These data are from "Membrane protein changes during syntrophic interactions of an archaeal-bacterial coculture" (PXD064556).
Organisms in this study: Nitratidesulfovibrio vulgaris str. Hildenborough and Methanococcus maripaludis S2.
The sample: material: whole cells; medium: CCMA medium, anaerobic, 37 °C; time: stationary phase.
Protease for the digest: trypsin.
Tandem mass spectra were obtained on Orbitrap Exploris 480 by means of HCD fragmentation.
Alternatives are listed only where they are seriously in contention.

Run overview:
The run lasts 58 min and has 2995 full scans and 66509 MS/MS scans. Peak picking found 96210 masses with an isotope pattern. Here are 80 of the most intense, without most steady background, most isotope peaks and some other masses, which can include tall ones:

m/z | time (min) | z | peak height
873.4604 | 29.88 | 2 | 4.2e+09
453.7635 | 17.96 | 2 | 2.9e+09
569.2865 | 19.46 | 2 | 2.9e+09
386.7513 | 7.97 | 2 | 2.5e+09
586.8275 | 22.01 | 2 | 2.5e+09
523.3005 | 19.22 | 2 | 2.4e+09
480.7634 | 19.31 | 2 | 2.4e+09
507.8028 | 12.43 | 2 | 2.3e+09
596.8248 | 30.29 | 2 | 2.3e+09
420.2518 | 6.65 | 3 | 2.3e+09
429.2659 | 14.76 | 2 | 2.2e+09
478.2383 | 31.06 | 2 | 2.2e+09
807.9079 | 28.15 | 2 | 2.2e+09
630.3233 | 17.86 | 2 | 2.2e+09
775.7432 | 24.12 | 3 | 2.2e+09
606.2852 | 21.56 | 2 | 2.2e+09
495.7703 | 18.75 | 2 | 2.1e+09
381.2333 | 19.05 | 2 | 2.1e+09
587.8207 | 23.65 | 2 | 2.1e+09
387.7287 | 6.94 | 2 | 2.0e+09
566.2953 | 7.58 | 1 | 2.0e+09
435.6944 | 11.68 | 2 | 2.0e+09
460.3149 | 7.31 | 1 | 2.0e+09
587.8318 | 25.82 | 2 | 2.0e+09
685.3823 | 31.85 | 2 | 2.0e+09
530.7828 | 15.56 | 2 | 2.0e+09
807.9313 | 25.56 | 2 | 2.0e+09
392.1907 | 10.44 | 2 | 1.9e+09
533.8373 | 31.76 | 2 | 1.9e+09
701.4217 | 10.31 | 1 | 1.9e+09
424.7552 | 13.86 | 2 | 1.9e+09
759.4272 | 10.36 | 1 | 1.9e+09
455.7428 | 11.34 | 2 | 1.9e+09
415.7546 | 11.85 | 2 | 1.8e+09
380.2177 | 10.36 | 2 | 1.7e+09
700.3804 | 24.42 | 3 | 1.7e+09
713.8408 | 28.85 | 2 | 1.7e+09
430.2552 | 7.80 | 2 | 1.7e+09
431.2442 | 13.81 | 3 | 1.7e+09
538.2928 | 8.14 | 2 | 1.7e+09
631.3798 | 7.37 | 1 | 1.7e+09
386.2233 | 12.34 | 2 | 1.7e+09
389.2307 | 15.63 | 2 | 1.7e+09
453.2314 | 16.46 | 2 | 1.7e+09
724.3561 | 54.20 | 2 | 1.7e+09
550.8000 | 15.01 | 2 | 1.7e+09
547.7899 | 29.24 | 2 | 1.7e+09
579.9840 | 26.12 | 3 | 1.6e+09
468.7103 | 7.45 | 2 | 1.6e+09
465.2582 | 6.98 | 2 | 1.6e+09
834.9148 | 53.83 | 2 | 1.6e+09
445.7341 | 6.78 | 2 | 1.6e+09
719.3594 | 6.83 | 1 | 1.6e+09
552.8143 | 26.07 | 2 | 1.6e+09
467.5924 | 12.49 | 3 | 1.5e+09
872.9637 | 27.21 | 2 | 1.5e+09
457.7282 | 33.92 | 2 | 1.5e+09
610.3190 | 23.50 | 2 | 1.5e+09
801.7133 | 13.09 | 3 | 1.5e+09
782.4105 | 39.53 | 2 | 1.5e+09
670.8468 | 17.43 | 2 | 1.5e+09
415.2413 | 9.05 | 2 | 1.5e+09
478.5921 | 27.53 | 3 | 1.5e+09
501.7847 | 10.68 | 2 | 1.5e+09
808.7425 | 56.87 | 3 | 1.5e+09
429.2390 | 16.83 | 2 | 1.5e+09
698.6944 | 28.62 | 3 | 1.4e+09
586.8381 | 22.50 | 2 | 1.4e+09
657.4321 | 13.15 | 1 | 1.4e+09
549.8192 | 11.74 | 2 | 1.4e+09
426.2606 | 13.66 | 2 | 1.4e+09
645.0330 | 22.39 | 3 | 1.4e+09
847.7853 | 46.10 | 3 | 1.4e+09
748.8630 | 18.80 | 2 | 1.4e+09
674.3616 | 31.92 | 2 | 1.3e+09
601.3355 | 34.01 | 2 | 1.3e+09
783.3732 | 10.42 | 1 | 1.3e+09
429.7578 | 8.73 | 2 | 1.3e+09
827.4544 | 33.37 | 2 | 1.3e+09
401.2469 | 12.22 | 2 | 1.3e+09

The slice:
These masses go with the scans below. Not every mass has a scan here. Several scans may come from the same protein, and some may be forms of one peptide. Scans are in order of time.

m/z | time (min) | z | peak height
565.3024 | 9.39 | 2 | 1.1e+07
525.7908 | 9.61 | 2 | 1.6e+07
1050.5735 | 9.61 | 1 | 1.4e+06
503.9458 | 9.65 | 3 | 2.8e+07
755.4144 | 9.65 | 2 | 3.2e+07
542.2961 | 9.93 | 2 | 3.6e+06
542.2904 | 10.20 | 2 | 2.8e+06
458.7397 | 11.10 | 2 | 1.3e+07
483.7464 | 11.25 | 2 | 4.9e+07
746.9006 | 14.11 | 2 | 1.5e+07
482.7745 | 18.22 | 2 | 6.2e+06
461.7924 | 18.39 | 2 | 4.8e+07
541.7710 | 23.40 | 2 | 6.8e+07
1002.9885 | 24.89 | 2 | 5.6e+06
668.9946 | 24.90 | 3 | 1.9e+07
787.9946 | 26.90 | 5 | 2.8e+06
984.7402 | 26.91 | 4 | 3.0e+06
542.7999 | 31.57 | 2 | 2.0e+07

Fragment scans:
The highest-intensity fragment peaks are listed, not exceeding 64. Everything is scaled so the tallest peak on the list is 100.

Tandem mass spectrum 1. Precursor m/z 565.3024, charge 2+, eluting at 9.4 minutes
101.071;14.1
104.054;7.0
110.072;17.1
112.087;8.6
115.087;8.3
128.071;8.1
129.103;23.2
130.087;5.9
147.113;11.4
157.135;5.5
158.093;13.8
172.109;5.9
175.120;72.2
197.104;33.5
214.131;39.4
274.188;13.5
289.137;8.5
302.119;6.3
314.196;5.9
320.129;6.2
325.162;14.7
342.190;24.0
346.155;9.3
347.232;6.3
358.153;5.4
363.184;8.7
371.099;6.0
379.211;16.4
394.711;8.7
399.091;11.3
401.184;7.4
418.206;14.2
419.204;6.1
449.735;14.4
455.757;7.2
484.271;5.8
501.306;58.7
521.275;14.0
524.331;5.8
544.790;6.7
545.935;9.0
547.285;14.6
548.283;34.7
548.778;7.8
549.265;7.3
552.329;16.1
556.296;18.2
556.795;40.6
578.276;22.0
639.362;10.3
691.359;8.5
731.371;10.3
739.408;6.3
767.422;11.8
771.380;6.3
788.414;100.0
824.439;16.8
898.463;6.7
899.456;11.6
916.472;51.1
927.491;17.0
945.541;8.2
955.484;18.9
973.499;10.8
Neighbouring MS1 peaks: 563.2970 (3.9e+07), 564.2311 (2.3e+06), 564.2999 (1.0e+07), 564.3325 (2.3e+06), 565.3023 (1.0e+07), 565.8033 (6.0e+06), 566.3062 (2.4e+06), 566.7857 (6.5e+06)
Call: GRQPLSQGMR
Confidence: very high, 99%
Source protein: M18 family aminopeptidase (DVU_2884, Q727H1, Nitratidesulfovibrio vulgaris)
Identified fragments:
788.414  y(7)
175.120  y(1)
916.472  y(8)
214.131  b(2)
197.104  b(2)-NH3
342.190  b(3)
578.276  y(5)
955.484  b(9)
556.296  precursor-H2O^2
927.491  a(9)
824.439  b(8)
552.329  b(5)
325.162  b(3)-NH3
449.735  y(8)-H2O^2
101.071  imm(Q)
158.093  y(1)-NH3
767.422  b(7)
639.362  b(6)
346.155  y(3)-NH3
363.184  y(3)
394.711  y(7)^2
112.087  imm(R-NH3)
289.137  y(2)-NH3
691.359  y(6)
104.054  imm(M)
898.463  y(8)-H2O
771.380  y(7)-NH3
314.196  a(3)
524.331  a(5)

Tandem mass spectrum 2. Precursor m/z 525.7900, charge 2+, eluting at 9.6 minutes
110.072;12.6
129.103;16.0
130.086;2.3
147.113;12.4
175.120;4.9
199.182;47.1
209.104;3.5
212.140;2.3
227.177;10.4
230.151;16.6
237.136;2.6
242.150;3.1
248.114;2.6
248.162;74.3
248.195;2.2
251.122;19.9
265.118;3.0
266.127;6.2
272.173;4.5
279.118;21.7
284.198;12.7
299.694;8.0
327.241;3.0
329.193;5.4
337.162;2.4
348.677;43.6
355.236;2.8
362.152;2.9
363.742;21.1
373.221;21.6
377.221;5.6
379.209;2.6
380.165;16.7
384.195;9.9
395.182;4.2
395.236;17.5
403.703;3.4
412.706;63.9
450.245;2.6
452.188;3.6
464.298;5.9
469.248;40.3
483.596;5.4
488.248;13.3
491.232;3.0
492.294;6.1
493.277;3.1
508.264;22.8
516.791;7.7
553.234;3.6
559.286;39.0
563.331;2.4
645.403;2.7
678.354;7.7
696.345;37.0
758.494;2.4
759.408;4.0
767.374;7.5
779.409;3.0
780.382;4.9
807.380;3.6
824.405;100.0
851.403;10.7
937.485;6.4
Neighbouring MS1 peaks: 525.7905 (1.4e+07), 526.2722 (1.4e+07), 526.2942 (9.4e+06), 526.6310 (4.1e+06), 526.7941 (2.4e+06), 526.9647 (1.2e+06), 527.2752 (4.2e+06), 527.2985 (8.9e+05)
Call: LIGAHADTPR
Confidence: very high, 99%
Source protein: M18 family aminopeptidase (DVU_2884, Q727H1, Nitratidesulfovibrio vulgaris)
Identified fragments:
824.405  y(8)
412.706  y(8)^2
199.182  a(2)
348.677  y(6)^2
469.248  y(9)^2
559.286  y(5)
696.345  y(6)
373.221  y(3)
488.248  y(4)
284.198  b(3)
110.072  imm(H)
227.177  b(2)
384.195  y(7)^2
678.354  b(7)
937.485  y(9)
266.127  internal-GAH
492.294  b(5)
464.298  a(5)
175.120  y(1)
272.173  y(2)
807.380  y(8)-NH3
209.104  internal-AH
403.703  y(8)-H2O^2
242.150  internal-IGA
327.241  a(4)
779.409  b(8)
355.236  b(4)
379.209  internal-IGAH
563.331  b(6)
337.162  internal-GAHA

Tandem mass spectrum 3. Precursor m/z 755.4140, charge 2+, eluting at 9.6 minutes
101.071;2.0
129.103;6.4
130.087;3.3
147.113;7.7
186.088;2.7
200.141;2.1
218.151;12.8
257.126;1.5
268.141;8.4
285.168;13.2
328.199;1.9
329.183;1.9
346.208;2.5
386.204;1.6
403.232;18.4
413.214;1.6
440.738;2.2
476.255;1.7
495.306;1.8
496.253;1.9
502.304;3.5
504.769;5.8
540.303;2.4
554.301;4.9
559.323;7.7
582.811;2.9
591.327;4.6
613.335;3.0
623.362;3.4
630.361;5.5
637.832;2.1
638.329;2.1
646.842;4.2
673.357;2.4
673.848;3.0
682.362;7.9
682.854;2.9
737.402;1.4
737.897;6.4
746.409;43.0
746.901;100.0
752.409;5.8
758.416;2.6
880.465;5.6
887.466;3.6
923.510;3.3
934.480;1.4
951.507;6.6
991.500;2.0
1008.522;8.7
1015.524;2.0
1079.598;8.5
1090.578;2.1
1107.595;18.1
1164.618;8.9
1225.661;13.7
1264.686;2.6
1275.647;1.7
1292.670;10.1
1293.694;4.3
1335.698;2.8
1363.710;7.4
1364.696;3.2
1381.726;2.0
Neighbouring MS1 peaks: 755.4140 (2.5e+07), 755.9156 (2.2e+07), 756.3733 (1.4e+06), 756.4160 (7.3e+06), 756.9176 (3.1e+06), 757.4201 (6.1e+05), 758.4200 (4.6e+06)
Call: QRPLQEQAGVGQAK
Confidence: very high, 99%
Source protein: M18 family aminopeptidase (DVU_2884, Q727H1, Nitratidesulfovibrio vulgaris)
Identified fragments:
746.901  precursor-NH3^2
746.409  precursor-H2O^2
403.232  y(4)
1107.595  b(10)
1225.661  y(12)
285.168  b(2)
218.151  y(2)
1292.670  b(12)
1164.618  b(11)
1008.522  b(9)
1079.598  a(10)
268.141  b(2)-NH3
682.362  b(13)^2
147.113  y(1)
559.323  y(6)
1363.710  b(13)
951.507  b(8)
129.103  y(1)-H2O
752.409  b(6)
504.769  b(9)^2
880.465  b(7)
630.361  y(7)
554.301  b(10)^2
646.842  b(12)^2
887.466  y(9)
502.304  y(5)
623.362  b(5)
130.087  y(1)-NH3
923.510  a(8)
613.335  y(12)^2
673.848  b(13)-NH3^2
582.811  b(11)^2
186.088  internal-GQ
1264.686  a(12)
758.416  y(8)
346.208  y(3)
673.357  b(13)-H2O^2
440.738  b(7)^2
200.141  y(2)-H2O
638.329  b(12)-NH3^2
1090.578  b(10)-NH3
637.832  b(12)-H2O^2
991.500  b(9)-NH3
1015.524  y(10)
101.071  a(1)
328.199  y(3)-H2O
329.183  y(3)-NH3
496.253  b(9)-NH3^2
495.306  b(4)
1275.647  b(12)-NH3
476.255  b(8)^2
386.204  y(4)-NH3
257.126  internal-QAG
934.480  b(8)-NH3

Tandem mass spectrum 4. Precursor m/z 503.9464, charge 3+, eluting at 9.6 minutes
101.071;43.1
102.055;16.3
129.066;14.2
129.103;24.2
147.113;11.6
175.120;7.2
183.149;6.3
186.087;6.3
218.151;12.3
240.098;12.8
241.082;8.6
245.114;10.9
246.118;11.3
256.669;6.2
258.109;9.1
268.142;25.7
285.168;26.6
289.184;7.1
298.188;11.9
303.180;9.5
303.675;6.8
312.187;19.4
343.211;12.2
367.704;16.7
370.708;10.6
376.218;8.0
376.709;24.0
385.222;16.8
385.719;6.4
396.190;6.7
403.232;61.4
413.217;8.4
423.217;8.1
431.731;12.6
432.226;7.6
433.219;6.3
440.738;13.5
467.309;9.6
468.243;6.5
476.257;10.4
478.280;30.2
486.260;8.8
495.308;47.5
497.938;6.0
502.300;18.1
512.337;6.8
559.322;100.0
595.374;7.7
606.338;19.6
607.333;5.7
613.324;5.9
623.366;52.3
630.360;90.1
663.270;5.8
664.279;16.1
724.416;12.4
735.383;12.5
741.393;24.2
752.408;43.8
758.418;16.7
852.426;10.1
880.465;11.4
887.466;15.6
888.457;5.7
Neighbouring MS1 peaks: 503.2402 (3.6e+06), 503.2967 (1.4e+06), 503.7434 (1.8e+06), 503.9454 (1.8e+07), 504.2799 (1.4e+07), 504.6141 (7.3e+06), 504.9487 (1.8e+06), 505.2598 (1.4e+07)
Same neutral mass as scan 3, at another charge and at about the same time. The peaks in common include scan 3's y(1), y(2), y(4), y(5), y(6), y(7), y(8) and y(9).
Call: QRPLQEQAGVGQAK
Confidence: very high, 99%
Source protein: M18 family aminopeptidase (DVU_2884, Q727H1, Nitratidesulfovibrio vulgaris)
Identified fragments:
559.322  y(6)
630.360  y(7)
403.232  y(4)
623.366  b(5)
495.308  b(4)
752.408  b(6)
101.071  a(1)
478.280  b(4)-NH3
285.168  b(2)
268.142  b(2)-NH3
129.103  y(1)-H2O
741.393  y(8)-NH3
376.709  b(6)^2
606.338  b(5)-NH3
312.187  b(5)^2
502.300  y(5)
385.222  y(4)-H2O
758.418  y(8)
367.704  b(6)-H2O^2
102.055  imm(E)
887.466  y(9)
129.066  internal-AG
440.738  b(7)^2
240.098  internal-QE-H2O
431.731  b(7)-H2O^2
735.383  b(6)-NH3
724.416  a(6)
218.151  y(2)
147.113  y(1)
880.465  b(7)
476.257  b(8)^2
467.309  a(4)
303.180  b(5)-H2O^2
258.109  internal-QE
595.374  a(5)
432.226  b(7)-NH3^2
303.675  b(5)-NH3^2
186.087  internal-GQ
497.938  precursor-H2O^3

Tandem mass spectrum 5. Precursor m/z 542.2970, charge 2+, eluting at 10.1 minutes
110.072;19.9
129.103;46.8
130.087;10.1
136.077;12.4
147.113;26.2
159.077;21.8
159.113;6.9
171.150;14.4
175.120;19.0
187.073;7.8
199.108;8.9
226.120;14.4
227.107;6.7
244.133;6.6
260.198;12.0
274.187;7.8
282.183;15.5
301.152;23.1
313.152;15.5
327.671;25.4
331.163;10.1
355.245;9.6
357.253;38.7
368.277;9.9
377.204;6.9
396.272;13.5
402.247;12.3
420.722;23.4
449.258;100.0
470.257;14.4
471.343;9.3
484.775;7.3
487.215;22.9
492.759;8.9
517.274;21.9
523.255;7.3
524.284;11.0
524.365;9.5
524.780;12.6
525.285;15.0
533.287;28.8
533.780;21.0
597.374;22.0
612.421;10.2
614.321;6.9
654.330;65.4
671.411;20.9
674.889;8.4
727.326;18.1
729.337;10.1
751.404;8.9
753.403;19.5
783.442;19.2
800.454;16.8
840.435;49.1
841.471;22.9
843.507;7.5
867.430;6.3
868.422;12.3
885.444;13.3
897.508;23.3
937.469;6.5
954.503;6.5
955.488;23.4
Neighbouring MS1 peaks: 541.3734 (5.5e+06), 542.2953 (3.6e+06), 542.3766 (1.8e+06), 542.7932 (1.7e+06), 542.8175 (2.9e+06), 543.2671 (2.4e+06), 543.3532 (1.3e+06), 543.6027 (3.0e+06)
Call: DAPEAKDPIK
Confidence: high, 90%
Source protein: M18 family aminopeptidase (DVU_2884, Q727H1, Nitratidesulfovibrio vulgaris)
Identified fragments:
449.258  y(8)^2
129.103  y(1)-H2O
357.253  y(3)
533.287  precursor-H2O^2
147.113  y(1)
897.508  y(8)
159.077  a(2)
533.780  precursor-NH3^2
671.411  y(6)
727.326  b(7)
800.454  y(7)
260.198  y(2)
130.087  y(1)-NH3
187.073  b(2)
484.775  y(9)^2
937.469  b(9)

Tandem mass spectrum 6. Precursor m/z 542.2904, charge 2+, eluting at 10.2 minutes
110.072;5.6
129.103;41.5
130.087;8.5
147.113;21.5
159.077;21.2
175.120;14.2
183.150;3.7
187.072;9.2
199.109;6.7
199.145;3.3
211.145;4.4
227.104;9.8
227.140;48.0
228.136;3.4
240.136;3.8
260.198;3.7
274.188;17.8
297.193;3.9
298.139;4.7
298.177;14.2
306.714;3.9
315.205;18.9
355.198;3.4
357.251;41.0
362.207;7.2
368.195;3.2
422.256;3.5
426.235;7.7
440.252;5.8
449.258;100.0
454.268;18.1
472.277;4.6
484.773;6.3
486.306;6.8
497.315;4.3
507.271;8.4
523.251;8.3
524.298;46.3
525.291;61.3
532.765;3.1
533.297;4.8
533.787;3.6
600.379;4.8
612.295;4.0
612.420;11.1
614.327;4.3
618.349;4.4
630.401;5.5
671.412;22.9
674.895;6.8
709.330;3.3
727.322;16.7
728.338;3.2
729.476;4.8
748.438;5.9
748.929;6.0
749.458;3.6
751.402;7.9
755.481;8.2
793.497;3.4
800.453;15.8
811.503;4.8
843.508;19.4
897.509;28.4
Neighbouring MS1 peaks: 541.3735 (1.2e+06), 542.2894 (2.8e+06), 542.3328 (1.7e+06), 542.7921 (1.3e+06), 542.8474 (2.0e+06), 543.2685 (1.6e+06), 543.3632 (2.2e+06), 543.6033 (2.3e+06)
The same precursor as scan 5 and at about the same time. Recurring here: that scan's y(1), y(2), y(3), y(6), y(7), y(8), y(8)^2 and y(9)^2.
Call: DAPEAKDPIK
Confidence: very high, 99%
Source protein: M18 family aminopeptidase (DVU_2884, Q727H1, Nitratidesulfovibrio vulgaris)
Identified fragments:
449.258  y(8)^2
129.103  y(1)-H2O
357.251  y(3)
897.509  y(8)
671.412  y(6)
147.113  y(1)
159.077  a(2)
454.268  y(4)-H2O
727.322  b(7)
800.453  y(7)
227.104  internal-PE
187.072  b(2)
130.087  y(1)-NH3
426.235  internal-PEAK
199.109  internal-PE-CO
484.773  y(9)^2
440.252  y(8)-H2O^2
600.379  y(5)
298.139  b(6)-NH3^2
472.277  y(4)
211.145  internal-PI
612.295  b(6)
183.150  internal-PI-CO
260.198  y(2)

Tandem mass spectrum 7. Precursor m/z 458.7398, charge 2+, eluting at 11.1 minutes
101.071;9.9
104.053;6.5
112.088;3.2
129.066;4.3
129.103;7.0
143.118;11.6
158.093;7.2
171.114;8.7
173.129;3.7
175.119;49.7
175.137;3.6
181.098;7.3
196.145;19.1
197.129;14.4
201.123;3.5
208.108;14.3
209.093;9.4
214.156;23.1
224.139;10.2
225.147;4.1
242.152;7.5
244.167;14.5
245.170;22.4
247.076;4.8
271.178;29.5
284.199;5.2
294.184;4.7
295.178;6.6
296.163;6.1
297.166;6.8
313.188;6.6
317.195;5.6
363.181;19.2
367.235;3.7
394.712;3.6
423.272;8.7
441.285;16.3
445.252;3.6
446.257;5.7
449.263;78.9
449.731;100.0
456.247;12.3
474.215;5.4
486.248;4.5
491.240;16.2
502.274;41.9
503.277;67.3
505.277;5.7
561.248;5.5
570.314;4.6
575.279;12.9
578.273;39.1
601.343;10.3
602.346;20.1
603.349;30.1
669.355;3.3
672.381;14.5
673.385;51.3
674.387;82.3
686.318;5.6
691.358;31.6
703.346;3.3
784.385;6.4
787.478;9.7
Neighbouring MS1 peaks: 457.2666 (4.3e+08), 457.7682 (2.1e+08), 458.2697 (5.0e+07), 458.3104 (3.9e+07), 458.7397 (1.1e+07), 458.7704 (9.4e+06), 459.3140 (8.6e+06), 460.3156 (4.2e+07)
Compared with scan 1, this peptide measures about 213.13 Da lighter. Recurring here: scan 1's y(1), y(3), y(5), y(6) and y(7)^2.
Call: QPLSQGMR
Confidence: very high, 99%
Source protein: M18 family aminopeptidase (DVU_2884, Q727H1, Nitratidesulfovibrio vulgaris)
Identified fragments:
449.731  precursor-H2O^2
175.119  y(1)
578.273  y(5)
691.358  y(6)
363.181  y(3)
491.240  y(4)
208.108  b(2)-H2O
101.071  a(1)
209.093  b(2)-NH3
158.093  y(1)-NH3
104.053  imm(M)
561.248  y(5)-NH3
474.215  y(4)-NH3
394.712  y(7)^2
112.088  imm(R-NH3)
Likely also present: QLAVGQAAR (2+, m/z 457.27): b(2) 242.152, b(3) 313.188, y(3) 317.195, y(4) 445.252, y(5) 502.274, y(6) 601.343, y(7) 672.381

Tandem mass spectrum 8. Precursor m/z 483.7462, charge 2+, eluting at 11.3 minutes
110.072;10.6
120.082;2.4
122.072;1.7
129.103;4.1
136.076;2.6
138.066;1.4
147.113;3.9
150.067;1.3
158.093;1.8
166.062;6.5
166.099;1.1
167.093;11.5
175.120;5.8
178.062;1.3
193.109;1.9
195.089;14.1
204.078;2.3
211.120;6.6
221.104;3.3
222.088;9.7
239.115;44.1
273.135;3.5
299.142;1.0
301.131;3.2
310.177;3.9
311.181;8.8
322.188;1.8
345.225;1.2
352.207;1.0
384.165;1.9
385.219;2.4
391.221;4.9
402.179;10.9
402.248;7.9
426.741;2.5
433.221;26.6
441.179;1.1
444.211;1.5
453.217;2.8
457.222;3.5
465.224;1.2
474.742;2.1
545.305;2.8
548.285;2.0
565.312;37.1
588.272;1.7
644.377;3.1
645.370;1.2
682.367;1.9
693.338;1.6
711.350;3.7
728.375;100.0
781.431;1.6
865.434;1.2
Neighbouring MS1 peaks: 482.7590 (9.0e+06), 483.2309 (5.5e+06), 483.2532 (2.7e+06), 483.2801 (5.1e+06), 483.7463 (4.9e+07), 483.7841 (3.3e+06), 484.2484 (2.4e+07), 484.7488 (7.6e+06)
Call: THYYGGIR
Confidence: very high, 99%
Source protein: M18 family aminopeptidase (DVU_2884, Q727H1, Nitratidesulfovibrio vulgaris)
Identified fragments:
728.375  y(6)
239.115  b(2)
565.312  y(5)
433.221  y(7)^2
402.179  b(3)
110.072  imm(H)
402.248  y(4)
211.120  a(2)
175.120  y(1)
711.350  y(6)-NH3
273.135  internal-HY-CO
221.104  b(2)-H2O
301.131  internal-HY
136.076  imm(Y)
385.219  y(4)-NH3
474.742  precursor-H2O^2
548.285  y(5)-NH3
384.165  b(3)-H2O
158.093  y(1)-NH3
865.434  y(7)
345.225  y(3)
441.179  internal-YYGG

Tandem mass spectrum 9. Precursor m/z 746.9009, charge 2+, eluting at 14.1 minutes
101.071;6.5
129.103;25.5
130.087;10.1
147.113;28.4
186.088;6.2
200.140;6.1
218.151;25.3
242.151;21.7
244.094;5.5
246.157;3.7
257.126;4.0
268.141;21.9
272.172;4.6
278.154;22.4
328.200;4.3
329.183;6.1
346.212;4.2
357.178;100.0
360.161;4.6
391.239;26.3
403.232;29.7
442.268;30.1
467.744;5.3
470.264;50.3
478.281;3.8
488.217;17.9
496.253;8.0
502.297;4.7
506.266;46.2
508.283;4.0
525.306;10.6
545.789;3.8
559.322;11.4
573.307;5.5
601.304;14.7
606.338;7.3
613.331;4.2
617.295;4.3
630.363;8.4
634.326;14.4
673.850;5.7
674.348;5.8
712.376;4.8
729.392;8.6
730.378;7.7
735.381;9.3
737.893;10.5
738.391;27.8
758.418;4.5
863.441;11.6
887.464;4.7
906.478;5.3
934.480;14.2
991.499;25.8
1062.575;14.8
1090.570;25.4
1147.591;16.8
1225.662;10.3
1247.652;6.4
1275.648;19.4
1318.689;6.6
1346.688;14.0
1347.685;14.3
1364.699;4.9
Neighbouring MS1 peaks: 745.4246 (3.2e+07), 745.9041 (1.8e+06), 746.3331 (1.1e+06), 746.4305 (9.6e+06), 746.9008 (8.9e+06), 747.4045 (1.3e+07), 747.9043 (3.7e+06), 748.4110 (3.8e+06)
Compared with scan 3, this peptide measures about 17.03 Da lighter. The peaks in common include scan 3's y(4), y(5), y(6), y(7), y(8), y(9), y(12) and y(12)^2. Shifted by that mass: that scan's b(2) to 268.141, b(4) to 478.281, b(5) to 606.338, b(6) to 735.381, b(7) to 863.441.
Call: [Gln->pyro-Glu]-QRPLQEQAGVGQAK
Confidence: very high, 99%
Source protein: M18 family aminopeptidase (DVU_2884, Q727H1, Nitratidesulfovibrio vulgaris)
Identified fragments:
403.232  y(4)
147.113  y(1)
738.391  precursor-NH3^2
991.499  b(9)
129.103  y(1)-H2O
1090.570  b(10)
218.151  y(2)
268.141  b(2)
242.151  internal-LQ
1275.648  b(12)
1147.591  b(11)
1062.575  a(10)
1347.685  b(13) 13C
934.480  b(8)
1346.688  b(13)
863.441  b(7)
559.322  y(6)
737.893  precursor-H2O^2
1225.662  y(12)
130.087  y(1)-NH3
735.381  b(6)
630.363  y(7)
496.253  b(9)^2
606.338  b(5)
1318.689  a(13)
101.071  imm(Q)
1247.652  a(12)
186.088  internal-GQ
200.140  y(2)-H2O
329.183  y(3)-NH3
674.348  b(13)^2 13C
673.850  b(13)^2
467.744  b(8)^2
906.478  a(8)
502.297  y(5)
887.464  y(9)
758.418  y(8)
328.200  y(3)-H2O
613.331  y(12)^2
346.212  y(3)
257.126  internal-QAG
478.281  b(4)
545.789  b(10)^2

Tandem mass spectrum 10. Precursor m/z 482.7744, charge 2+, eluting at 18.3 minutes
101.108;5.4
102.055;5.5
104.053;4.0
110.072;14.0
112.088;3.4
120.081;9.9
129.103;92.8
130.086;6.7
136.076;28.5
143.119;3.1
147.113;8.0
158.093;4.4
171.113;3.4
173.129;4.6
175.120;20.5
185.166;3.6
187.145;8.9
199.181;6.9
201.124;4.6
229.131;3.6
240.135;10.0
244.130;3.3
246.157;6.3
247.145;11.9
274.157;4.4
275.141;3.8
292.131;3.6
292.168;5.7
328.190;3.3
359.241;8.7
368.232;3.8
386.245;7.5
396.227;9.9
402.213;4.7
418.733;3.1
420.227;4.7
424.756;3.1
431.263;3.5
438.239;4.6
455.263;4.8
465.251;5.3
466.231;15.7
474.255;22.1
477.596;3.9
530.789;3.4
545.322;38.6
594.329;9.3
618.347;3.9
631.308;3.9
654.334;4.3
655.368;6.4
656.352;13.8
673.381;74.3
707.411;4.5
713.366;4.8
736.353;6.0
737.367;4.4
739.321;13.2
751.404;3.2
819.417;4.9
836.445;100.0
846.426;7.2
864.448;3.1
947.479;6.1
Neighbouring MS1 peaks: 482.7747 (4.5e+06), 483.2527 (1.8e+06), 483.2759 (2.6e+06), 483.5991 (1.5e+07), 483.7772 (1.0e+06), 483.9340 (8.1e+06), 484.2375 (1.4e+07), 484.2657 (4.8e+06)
Call: KYQWLAR
Confidence: very high, 99%
Source protein: M18 family aminopeptidase (DVU_2884, Q727H1, Nitratidesulfovibrio vulgaris)
Identified fragments:
836.445  y(6)
673.381  y(5)
545.322  y(4)
136.076  imm(Y)
474.255  precursor-NH3^2
175.120  y(1)
656.352  y(5)-NH3
359.241  y(3)
246.157  y(2)
292.168  b(2)
101.108  a(1)
819.417  y(6)-NH3
402.213  b(3)-H2O
420.227  b(3)
158.093  y(1)-NH3
274.157  b(2)-H2O
275.141  b(2)-NH3
292.131  internal-YQ
229.131  y(2)-NH3
112.088  imm(R-NH3)

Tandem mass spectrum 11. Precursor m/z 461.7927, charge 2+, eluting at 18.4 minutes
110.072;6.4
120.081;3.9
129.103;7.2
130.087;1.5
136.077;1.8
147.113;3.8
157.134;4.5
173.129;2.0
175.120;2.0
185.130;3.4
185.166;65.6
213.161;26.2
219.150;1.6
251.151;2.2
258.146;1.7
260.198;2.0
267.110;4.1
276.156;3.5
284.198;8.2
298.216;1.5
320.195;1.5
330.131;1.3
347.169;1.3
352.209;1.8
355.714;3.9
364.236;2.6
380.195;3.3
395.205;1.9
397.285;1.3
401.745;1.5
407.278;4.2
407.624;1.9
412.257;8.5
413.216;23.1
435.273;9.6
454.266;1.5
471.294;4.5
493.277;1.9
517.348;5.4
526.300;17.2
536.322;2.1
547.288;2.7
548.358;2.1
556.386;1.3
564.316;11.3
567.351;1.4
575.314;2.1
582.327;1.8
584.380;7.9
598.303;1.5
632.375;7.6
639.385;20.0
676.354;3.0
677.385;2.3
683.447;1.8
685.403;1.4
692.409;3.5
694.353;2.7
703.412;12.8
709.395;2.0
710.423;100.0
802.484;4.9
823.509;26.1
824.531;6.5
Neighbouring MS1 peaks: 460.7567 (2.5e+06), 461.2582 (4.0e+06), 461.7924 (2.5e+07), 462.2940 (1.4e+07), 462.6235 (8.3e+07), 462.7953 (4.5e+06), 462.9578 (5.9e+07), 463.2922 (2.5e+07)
Call: VLALLHEK
Confidence: very high, 99%
Source protein: M18 family aminopeptidase (DVU_2884, Q727H1, Nitratidesulfovibrio vulgaris)
Identified fragments:
710.423  y(6)
185.166  a(2)
213.161  b(2)
823.509  y(7)
413.216  y(3)
639.385  y(5)
526.300  y(4)
435.273  internal-ALLH
412.257  y(7)^2
284.198  b(3)
129.103  y(1)-H2O
110.072  imm(H)
157.134  internal-LA-CO
267.110  internal-HE
355.714  y(6)^2
147.113  y(1)
276.156  y(2)
692.409  y(6)-H2O
185.130  internal-LA
380.195  internal-LHE
364.236  internal-LLH
251.151  internal-LH
395.205  y(3)-H2O
493.277  internal-LLHE
258.146  y(2)-H2O
320.195  y(5)^2
298.216  internal-LAL
130.087  y(1)-NH3
397.285  b(4)
Likely also present: KATVALVADTLRK (3+, m/z 462.62): b(5) 471.294, y(4) 517.348, b(6) 584.380, y(5) 632.375, b(7) 683.447, y(6) 703.412, y(7) 802.484

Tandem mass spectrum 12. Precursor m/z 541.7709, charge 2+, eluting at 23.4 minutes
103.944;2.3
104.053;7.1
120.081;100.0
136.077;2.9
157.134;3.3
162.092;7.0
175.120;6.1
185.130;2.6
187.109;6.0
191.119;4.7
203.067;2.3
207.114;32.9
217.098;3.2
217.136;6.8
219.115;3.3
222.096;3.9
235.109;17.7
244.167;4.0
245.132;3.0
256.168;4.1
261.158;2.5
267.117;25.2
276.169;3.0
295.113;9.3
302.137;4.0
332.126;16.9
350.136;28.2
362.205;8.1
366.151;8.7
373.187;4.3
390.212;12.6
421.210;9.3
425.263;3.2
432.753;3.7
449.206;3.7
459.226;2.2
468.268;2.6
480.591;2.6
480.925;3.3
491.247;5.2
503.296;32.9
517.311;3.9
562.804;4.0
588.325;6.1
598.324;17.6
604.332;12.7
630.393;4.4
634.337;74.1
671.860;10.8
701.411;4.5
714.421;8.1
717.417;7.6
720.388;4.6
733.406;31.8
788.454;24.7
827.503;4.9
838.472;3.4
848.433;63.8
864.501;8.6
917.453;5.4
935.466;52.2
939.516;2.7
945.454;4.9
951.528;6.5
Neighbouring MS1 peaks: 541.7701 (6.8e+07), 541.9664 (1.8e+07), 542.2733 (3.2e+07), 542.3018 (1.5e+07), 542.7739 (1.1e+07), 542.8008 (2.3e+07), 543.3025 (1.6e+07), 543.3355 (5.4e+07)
Call: FSDVMLNTR
Confidence: very high, 99%
Source protein: M18 family aminopeptidase (DVU_2884, Q727H1, Nitratidesulfovibrio vulgaris)
Identified fragments:
120.081  imm(F)
634.337  y(5)
848.433  y(7)
935.466  y(8)
207.114  a(2)
503.296  y(4)
733.406  y(6)
350.136  b(3)
235.109  b(2)
332.126  b(3)-H2O
390.212  y(3)
421.210  a(4)
104.053  imm(M)
175.120  y(1)
917.453  y(8)-H2O
373.187  y(3)-NH3
302.137  internal-SDV
449.206  b(4)
217.098  b(2)-H2O
276.169  y(2)
245.132  internal-ML
203.067  internal-SD
459.226  internal-DVML
Likely also present: MYAIIETGGK (2+, m/z 541.78): y(3) 261.158, b(2) 295.113, y(4) 362.205, b(3) 366.151, y(5) 491.247, y(6) 604.332, y(7) 717.417, y(8) 788.454

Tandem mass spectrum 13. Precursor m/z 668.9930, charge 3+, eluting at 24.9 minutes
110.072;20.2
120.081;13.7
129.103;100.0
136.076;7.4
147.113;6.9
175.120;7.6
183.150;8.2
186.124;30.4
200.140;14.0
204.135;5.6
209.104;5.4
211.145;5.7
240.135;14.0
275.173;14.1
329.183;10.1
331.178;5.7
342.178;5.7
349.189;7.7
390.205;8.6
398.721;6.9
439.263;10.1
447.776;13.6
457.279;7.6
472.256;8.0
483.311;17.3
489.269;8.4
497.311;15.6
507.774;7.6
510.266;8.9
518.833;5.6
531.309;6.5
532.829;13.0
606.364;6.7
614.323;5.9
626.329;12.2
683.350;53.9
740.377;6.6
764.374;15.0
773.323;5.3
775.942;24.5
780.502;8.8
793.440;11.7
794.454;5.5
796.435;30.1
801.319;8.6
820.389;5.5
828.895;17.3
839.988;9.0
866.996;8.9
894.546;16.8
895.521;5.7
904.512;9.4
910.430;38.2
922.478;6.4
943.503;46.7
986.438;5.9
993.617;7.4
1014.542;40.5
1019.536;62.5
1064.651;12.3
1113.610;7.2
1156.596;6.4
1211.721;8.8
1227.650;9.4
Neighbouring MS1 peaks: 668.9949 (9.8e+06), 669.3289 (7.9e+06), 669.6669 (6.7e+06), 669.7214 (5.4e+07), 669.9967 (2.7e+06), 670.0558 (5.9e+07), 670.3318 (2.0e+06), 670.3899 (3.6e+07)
Call: GKYEANDAHPEYVGWLR
Confidence: very high, 99%
Source protein: M18 family aminopeptidase (DVU_2884, Q727H1, Nitratidesulfovibrio vulgaris)
Identified fragments:
1019.536  y(8)
910.430  y(15)^2
186.124  b(2)
110.072  imm(H)
828.895  y(14)^2
764.374  y(13)^2
793.440  y(6)
349.189  b(3)
175.120  y(1)
136.076  imm(Y)
531.309  y(4)
922.478  y(7)
1156.596  y(9)
614.323  y(10)^2
986.438  b(9)
331.178  b(3)-H2O
820.389  y(14)-NH3^2

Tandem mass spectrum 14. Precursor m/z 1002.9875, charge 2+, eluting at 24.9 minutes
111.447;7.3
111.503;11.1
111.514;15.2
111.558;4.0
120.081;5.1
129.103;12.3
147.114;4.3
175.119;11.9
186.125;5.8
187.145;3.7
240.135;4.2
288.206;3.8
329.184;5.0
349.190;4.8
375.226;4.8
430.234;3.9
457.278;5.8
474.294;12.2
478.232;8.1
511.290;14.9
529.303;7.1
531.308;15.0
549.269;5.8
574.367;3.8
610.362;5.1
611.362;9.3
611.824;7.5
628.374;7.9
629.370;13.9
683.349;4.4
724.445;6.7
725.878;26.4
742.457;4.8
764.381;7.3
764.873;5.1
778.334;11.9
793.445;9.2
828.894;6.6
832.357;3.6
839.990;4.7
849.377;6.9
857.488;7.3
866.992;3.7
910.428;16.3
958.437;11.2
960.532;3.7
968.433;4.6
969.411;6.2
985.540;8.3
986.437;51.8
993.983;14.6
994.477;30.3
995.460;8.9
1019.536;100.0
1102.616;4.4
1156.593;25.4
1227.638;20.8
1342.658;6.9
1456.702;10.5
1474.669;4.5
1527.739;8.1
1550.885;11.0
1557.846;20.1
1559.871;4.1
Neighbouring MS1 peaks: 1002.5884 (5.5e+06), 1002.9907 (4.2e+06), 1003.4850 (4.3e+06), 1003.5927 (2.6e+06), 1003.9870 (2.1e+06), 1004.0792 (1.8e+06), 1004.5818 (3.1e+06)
The same neutral mass as scan 13, at another charge and at about the same time. Recurring here: scan 13's y(1), y(4), y(6), y(8), y(9), y(13)^2, y(14)^2 and y(15)^2.
Call: GKYEANDAHPEYVGWLR
Confidence: very high, 99%
Source protein: M18 family aminopeptidase (DVU_2884, Q727H1, Nitratidesulfovibrio vulgaris)
Identified fragments:
1019.536  y(8)
986.437  b(9)
994.477  precursor-NH3^2
1156.593  y(9)
1227.638  y(10)
910.428  y(15)^2
531.308  y(4)
993.983  precursor-H2O^2
778.334  b(7)
175.119  y(1)
958.437  a(9)
1456.702  y(12)
793.445  y(6)
1527.739  y(13)
478.232  b(4)
764.381  y(13)^2
849.377  b(8)
1342.658  y(11)
828.894  y(14)^2
969.411  b(9)-NH3
549.269  b(5)
186.125  b(2)
349.190  b(3)
968.433  b(9)-H2O
1474.669  b(13)
288.206  y(2)
832.357  b(8)-NH3

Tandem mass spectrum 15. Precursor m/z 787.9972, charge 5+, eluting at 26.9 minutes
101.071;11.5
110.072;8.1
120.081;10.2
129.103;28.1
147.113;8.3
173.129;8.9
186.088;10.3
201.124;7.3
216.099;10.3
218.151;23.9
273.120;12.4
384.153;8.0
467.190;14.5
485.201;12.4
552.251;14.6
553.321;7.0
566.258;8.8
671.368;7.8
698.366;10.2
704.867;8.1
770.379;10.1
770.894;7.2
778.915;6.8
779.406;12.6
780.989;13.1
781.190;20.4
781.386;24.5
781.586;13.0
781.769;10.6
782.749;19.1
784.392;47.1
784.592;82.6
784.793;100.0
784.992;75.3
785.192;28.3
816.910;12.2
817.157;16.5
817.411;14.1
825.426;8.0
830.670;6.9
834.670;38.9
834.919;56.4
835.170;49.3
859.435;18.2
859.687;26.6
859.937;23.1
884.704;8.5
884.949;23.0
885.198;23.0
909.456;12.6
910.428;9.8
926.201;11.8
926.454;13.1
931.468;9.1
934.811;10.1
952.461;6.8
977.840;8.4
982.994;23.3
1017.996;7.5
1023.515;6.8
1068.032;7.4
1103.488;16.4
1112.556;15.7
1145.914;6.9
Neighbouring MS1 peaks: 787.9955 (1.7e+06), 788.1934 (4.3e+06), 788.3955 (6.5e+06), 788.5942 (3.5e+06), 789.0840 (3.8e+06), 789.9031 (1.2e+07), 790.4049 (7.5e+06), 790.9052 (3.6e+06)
Call: QSGQTVADAFEAEKLNIVMGHRPQPKPETAGDEADAK
Confidence: high, 90%
Source protein: M18 family aminopeptidase (DVU_2884, Q727H1, Nitratidesulfovibrio vulgaris)
Identified fragments:
784.793  precursor-NH3^5 13C
784.592  precursor-NH3^5
784.992  precursor-NH3^5 13C2
784.392  precursor-H2O^5
785.192  precursor-NH3^5 13C3
129.103  y(1)-H2O
218.151  y(2)
1103.488  y(11)
1112.556  y(31)^3
552.251  y(11)^2
273.120  b(3)
485.201  b(5)-NH3
101.071  a(1)
216.099  b(2)
120.081  imm(F)
934.811  y(26)^3
977.840  y(27)^3
147.113  y(1)
110.072  imm(H)
825.426  y(23)^3
384.153  b(4)-NH3
1017.996  y(19)^2
201.124  y(2)-NH3
952.461  y(18)^2

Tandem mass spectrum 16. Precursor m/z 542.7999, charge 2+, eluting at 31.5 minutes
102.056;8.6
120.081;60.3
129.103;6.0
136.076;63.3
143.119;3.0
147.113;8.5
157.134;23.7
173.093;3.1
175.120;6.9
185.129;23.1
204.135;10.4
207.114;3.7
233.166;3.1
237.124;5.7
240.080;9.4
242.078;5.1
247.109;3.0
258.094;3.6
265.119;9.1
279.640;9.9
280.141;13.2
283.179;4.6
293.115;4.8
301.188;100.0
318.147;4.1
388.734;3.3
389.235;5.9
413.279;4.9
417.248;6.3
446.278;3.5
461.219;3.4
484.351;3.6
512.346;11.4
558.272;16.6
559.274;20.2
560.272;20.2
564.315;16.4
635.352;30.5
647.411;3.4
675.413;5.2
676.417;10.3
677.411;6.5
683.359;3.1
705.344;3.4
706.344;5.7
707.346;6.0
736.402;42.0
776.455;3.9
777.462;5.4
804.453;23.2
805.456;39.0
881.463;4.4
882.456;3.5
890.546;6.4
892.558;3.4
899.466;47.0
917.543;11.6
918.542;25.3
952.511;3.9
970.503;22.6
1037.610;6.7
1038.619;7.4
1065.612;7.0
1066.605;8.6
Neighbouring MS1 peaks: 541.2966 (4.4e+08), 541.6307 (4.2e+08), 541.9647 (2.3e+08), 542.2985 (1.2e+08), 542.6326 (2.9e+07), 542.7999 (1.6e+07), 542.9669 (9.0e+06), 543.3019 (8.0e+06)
Call: LAYTAFLER with an M+1 precursor
Confidence: very high, 99%
Source protein: M18 family aminopeptidase (DVU_2884, Q727H1, Nitratidesulfovibrio vulgaris)
Identified fragments:
136.076  imm(Y)
120.081  imm(F)
899.466  y(7)
736.402  y(6)
635.352  y(5)
157.134  a(2)
185.129  b(2)
970.503  y(8)
564.315  y(4)
265.119  internal-YT
102.056  imm(E)
175.120  y(1)
417.248  y(3)
237.124  internal-YT-CO
881.463  y(7)-H2O
173.093  internal-TA
247.109  internal-YT-H2O

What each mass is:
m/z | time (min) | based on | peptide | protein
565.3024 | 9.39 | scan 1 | GRQPLSQGMR | M18 family aminopeptidase (Q727H1)
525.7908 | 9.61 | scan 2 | LIGAHADTPR | M18 family aminopeptidase (Q727H1)
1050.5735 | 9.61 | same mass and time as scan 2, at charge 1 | LIGAHADTPR | M18 family aminopeptidase (Q727H1)
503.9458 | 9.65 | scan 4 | QRPLQEQAGVGQAK | M18 family aminopeptidase (Q727H1)
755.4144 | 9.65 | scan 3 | QRPLQEQAGVGQAK | M18 family aminopeptidase (Q727H1)
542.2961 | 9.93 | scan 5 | DAPEAKDPIK | M18 family aminopeptidase (Q727H1)
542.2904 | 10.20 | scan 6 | DAPEAKDPIK | M18 family aminopeptidase (Q727H1)
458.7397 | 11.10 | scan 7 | QPLSQGMR | M18 family aminopeptidase (Q727H1)
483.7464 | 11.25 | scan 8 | THYYGGIR | M18 family aminopeptidase (Q727H1)
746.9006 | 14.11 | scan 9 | [Gln->pyro-Glu]-QRPLQEQAGVGQAK | M18 family aminopeptidase (Q727H1)
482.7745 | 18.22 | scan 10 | KYQWLAR | M18 family aminopeptidase (Q727H1)
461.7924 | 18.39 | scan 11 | VLALLHEK | M18 family aminopeptidase (Q727H1)
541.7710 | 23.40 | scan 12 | FSDVMLNTR | M18 family aminopeptidase (Q727H1)
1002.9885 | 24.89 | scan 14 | GKYEANDAHPEYVGWLR | M18 family aminopeptidase (Q727H1)
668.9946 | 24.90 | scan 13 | GKYEANDAHPEYVGWLR | M18 family aminopeptidase (Q727H1)
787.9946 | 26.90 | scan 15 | QSGQTVADAFEAEKLNIVMGHRPQPKPETAGDEADAK | M18 family aminopeptidase (Q727H1)
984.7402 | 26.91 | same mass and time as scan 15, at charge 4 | QSGQTVADAFEAEKLNIVMGHRPQPKPETAGDEADAK | M18 family aminopeptidase (Q727H1)
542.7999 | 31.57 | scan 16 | LAYTAFLER with an M+1 precursor | M18 family aminopeptidase (Q727H1)

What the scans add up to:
- Scans 1, 2, 3, 4, 5, 6, 7, 8, 9, 10, 11, 12, 13, 14, 15 and 16: 12 peptides of M18 family aminopeptidase (DVU_2884, Q727H1, Nitratidesulfovibrio vulgaris). These scans cover residues 82-101, 106-134, 176-222, 225-232, 331-339, 379-395 and 459-467 of its 467 residues.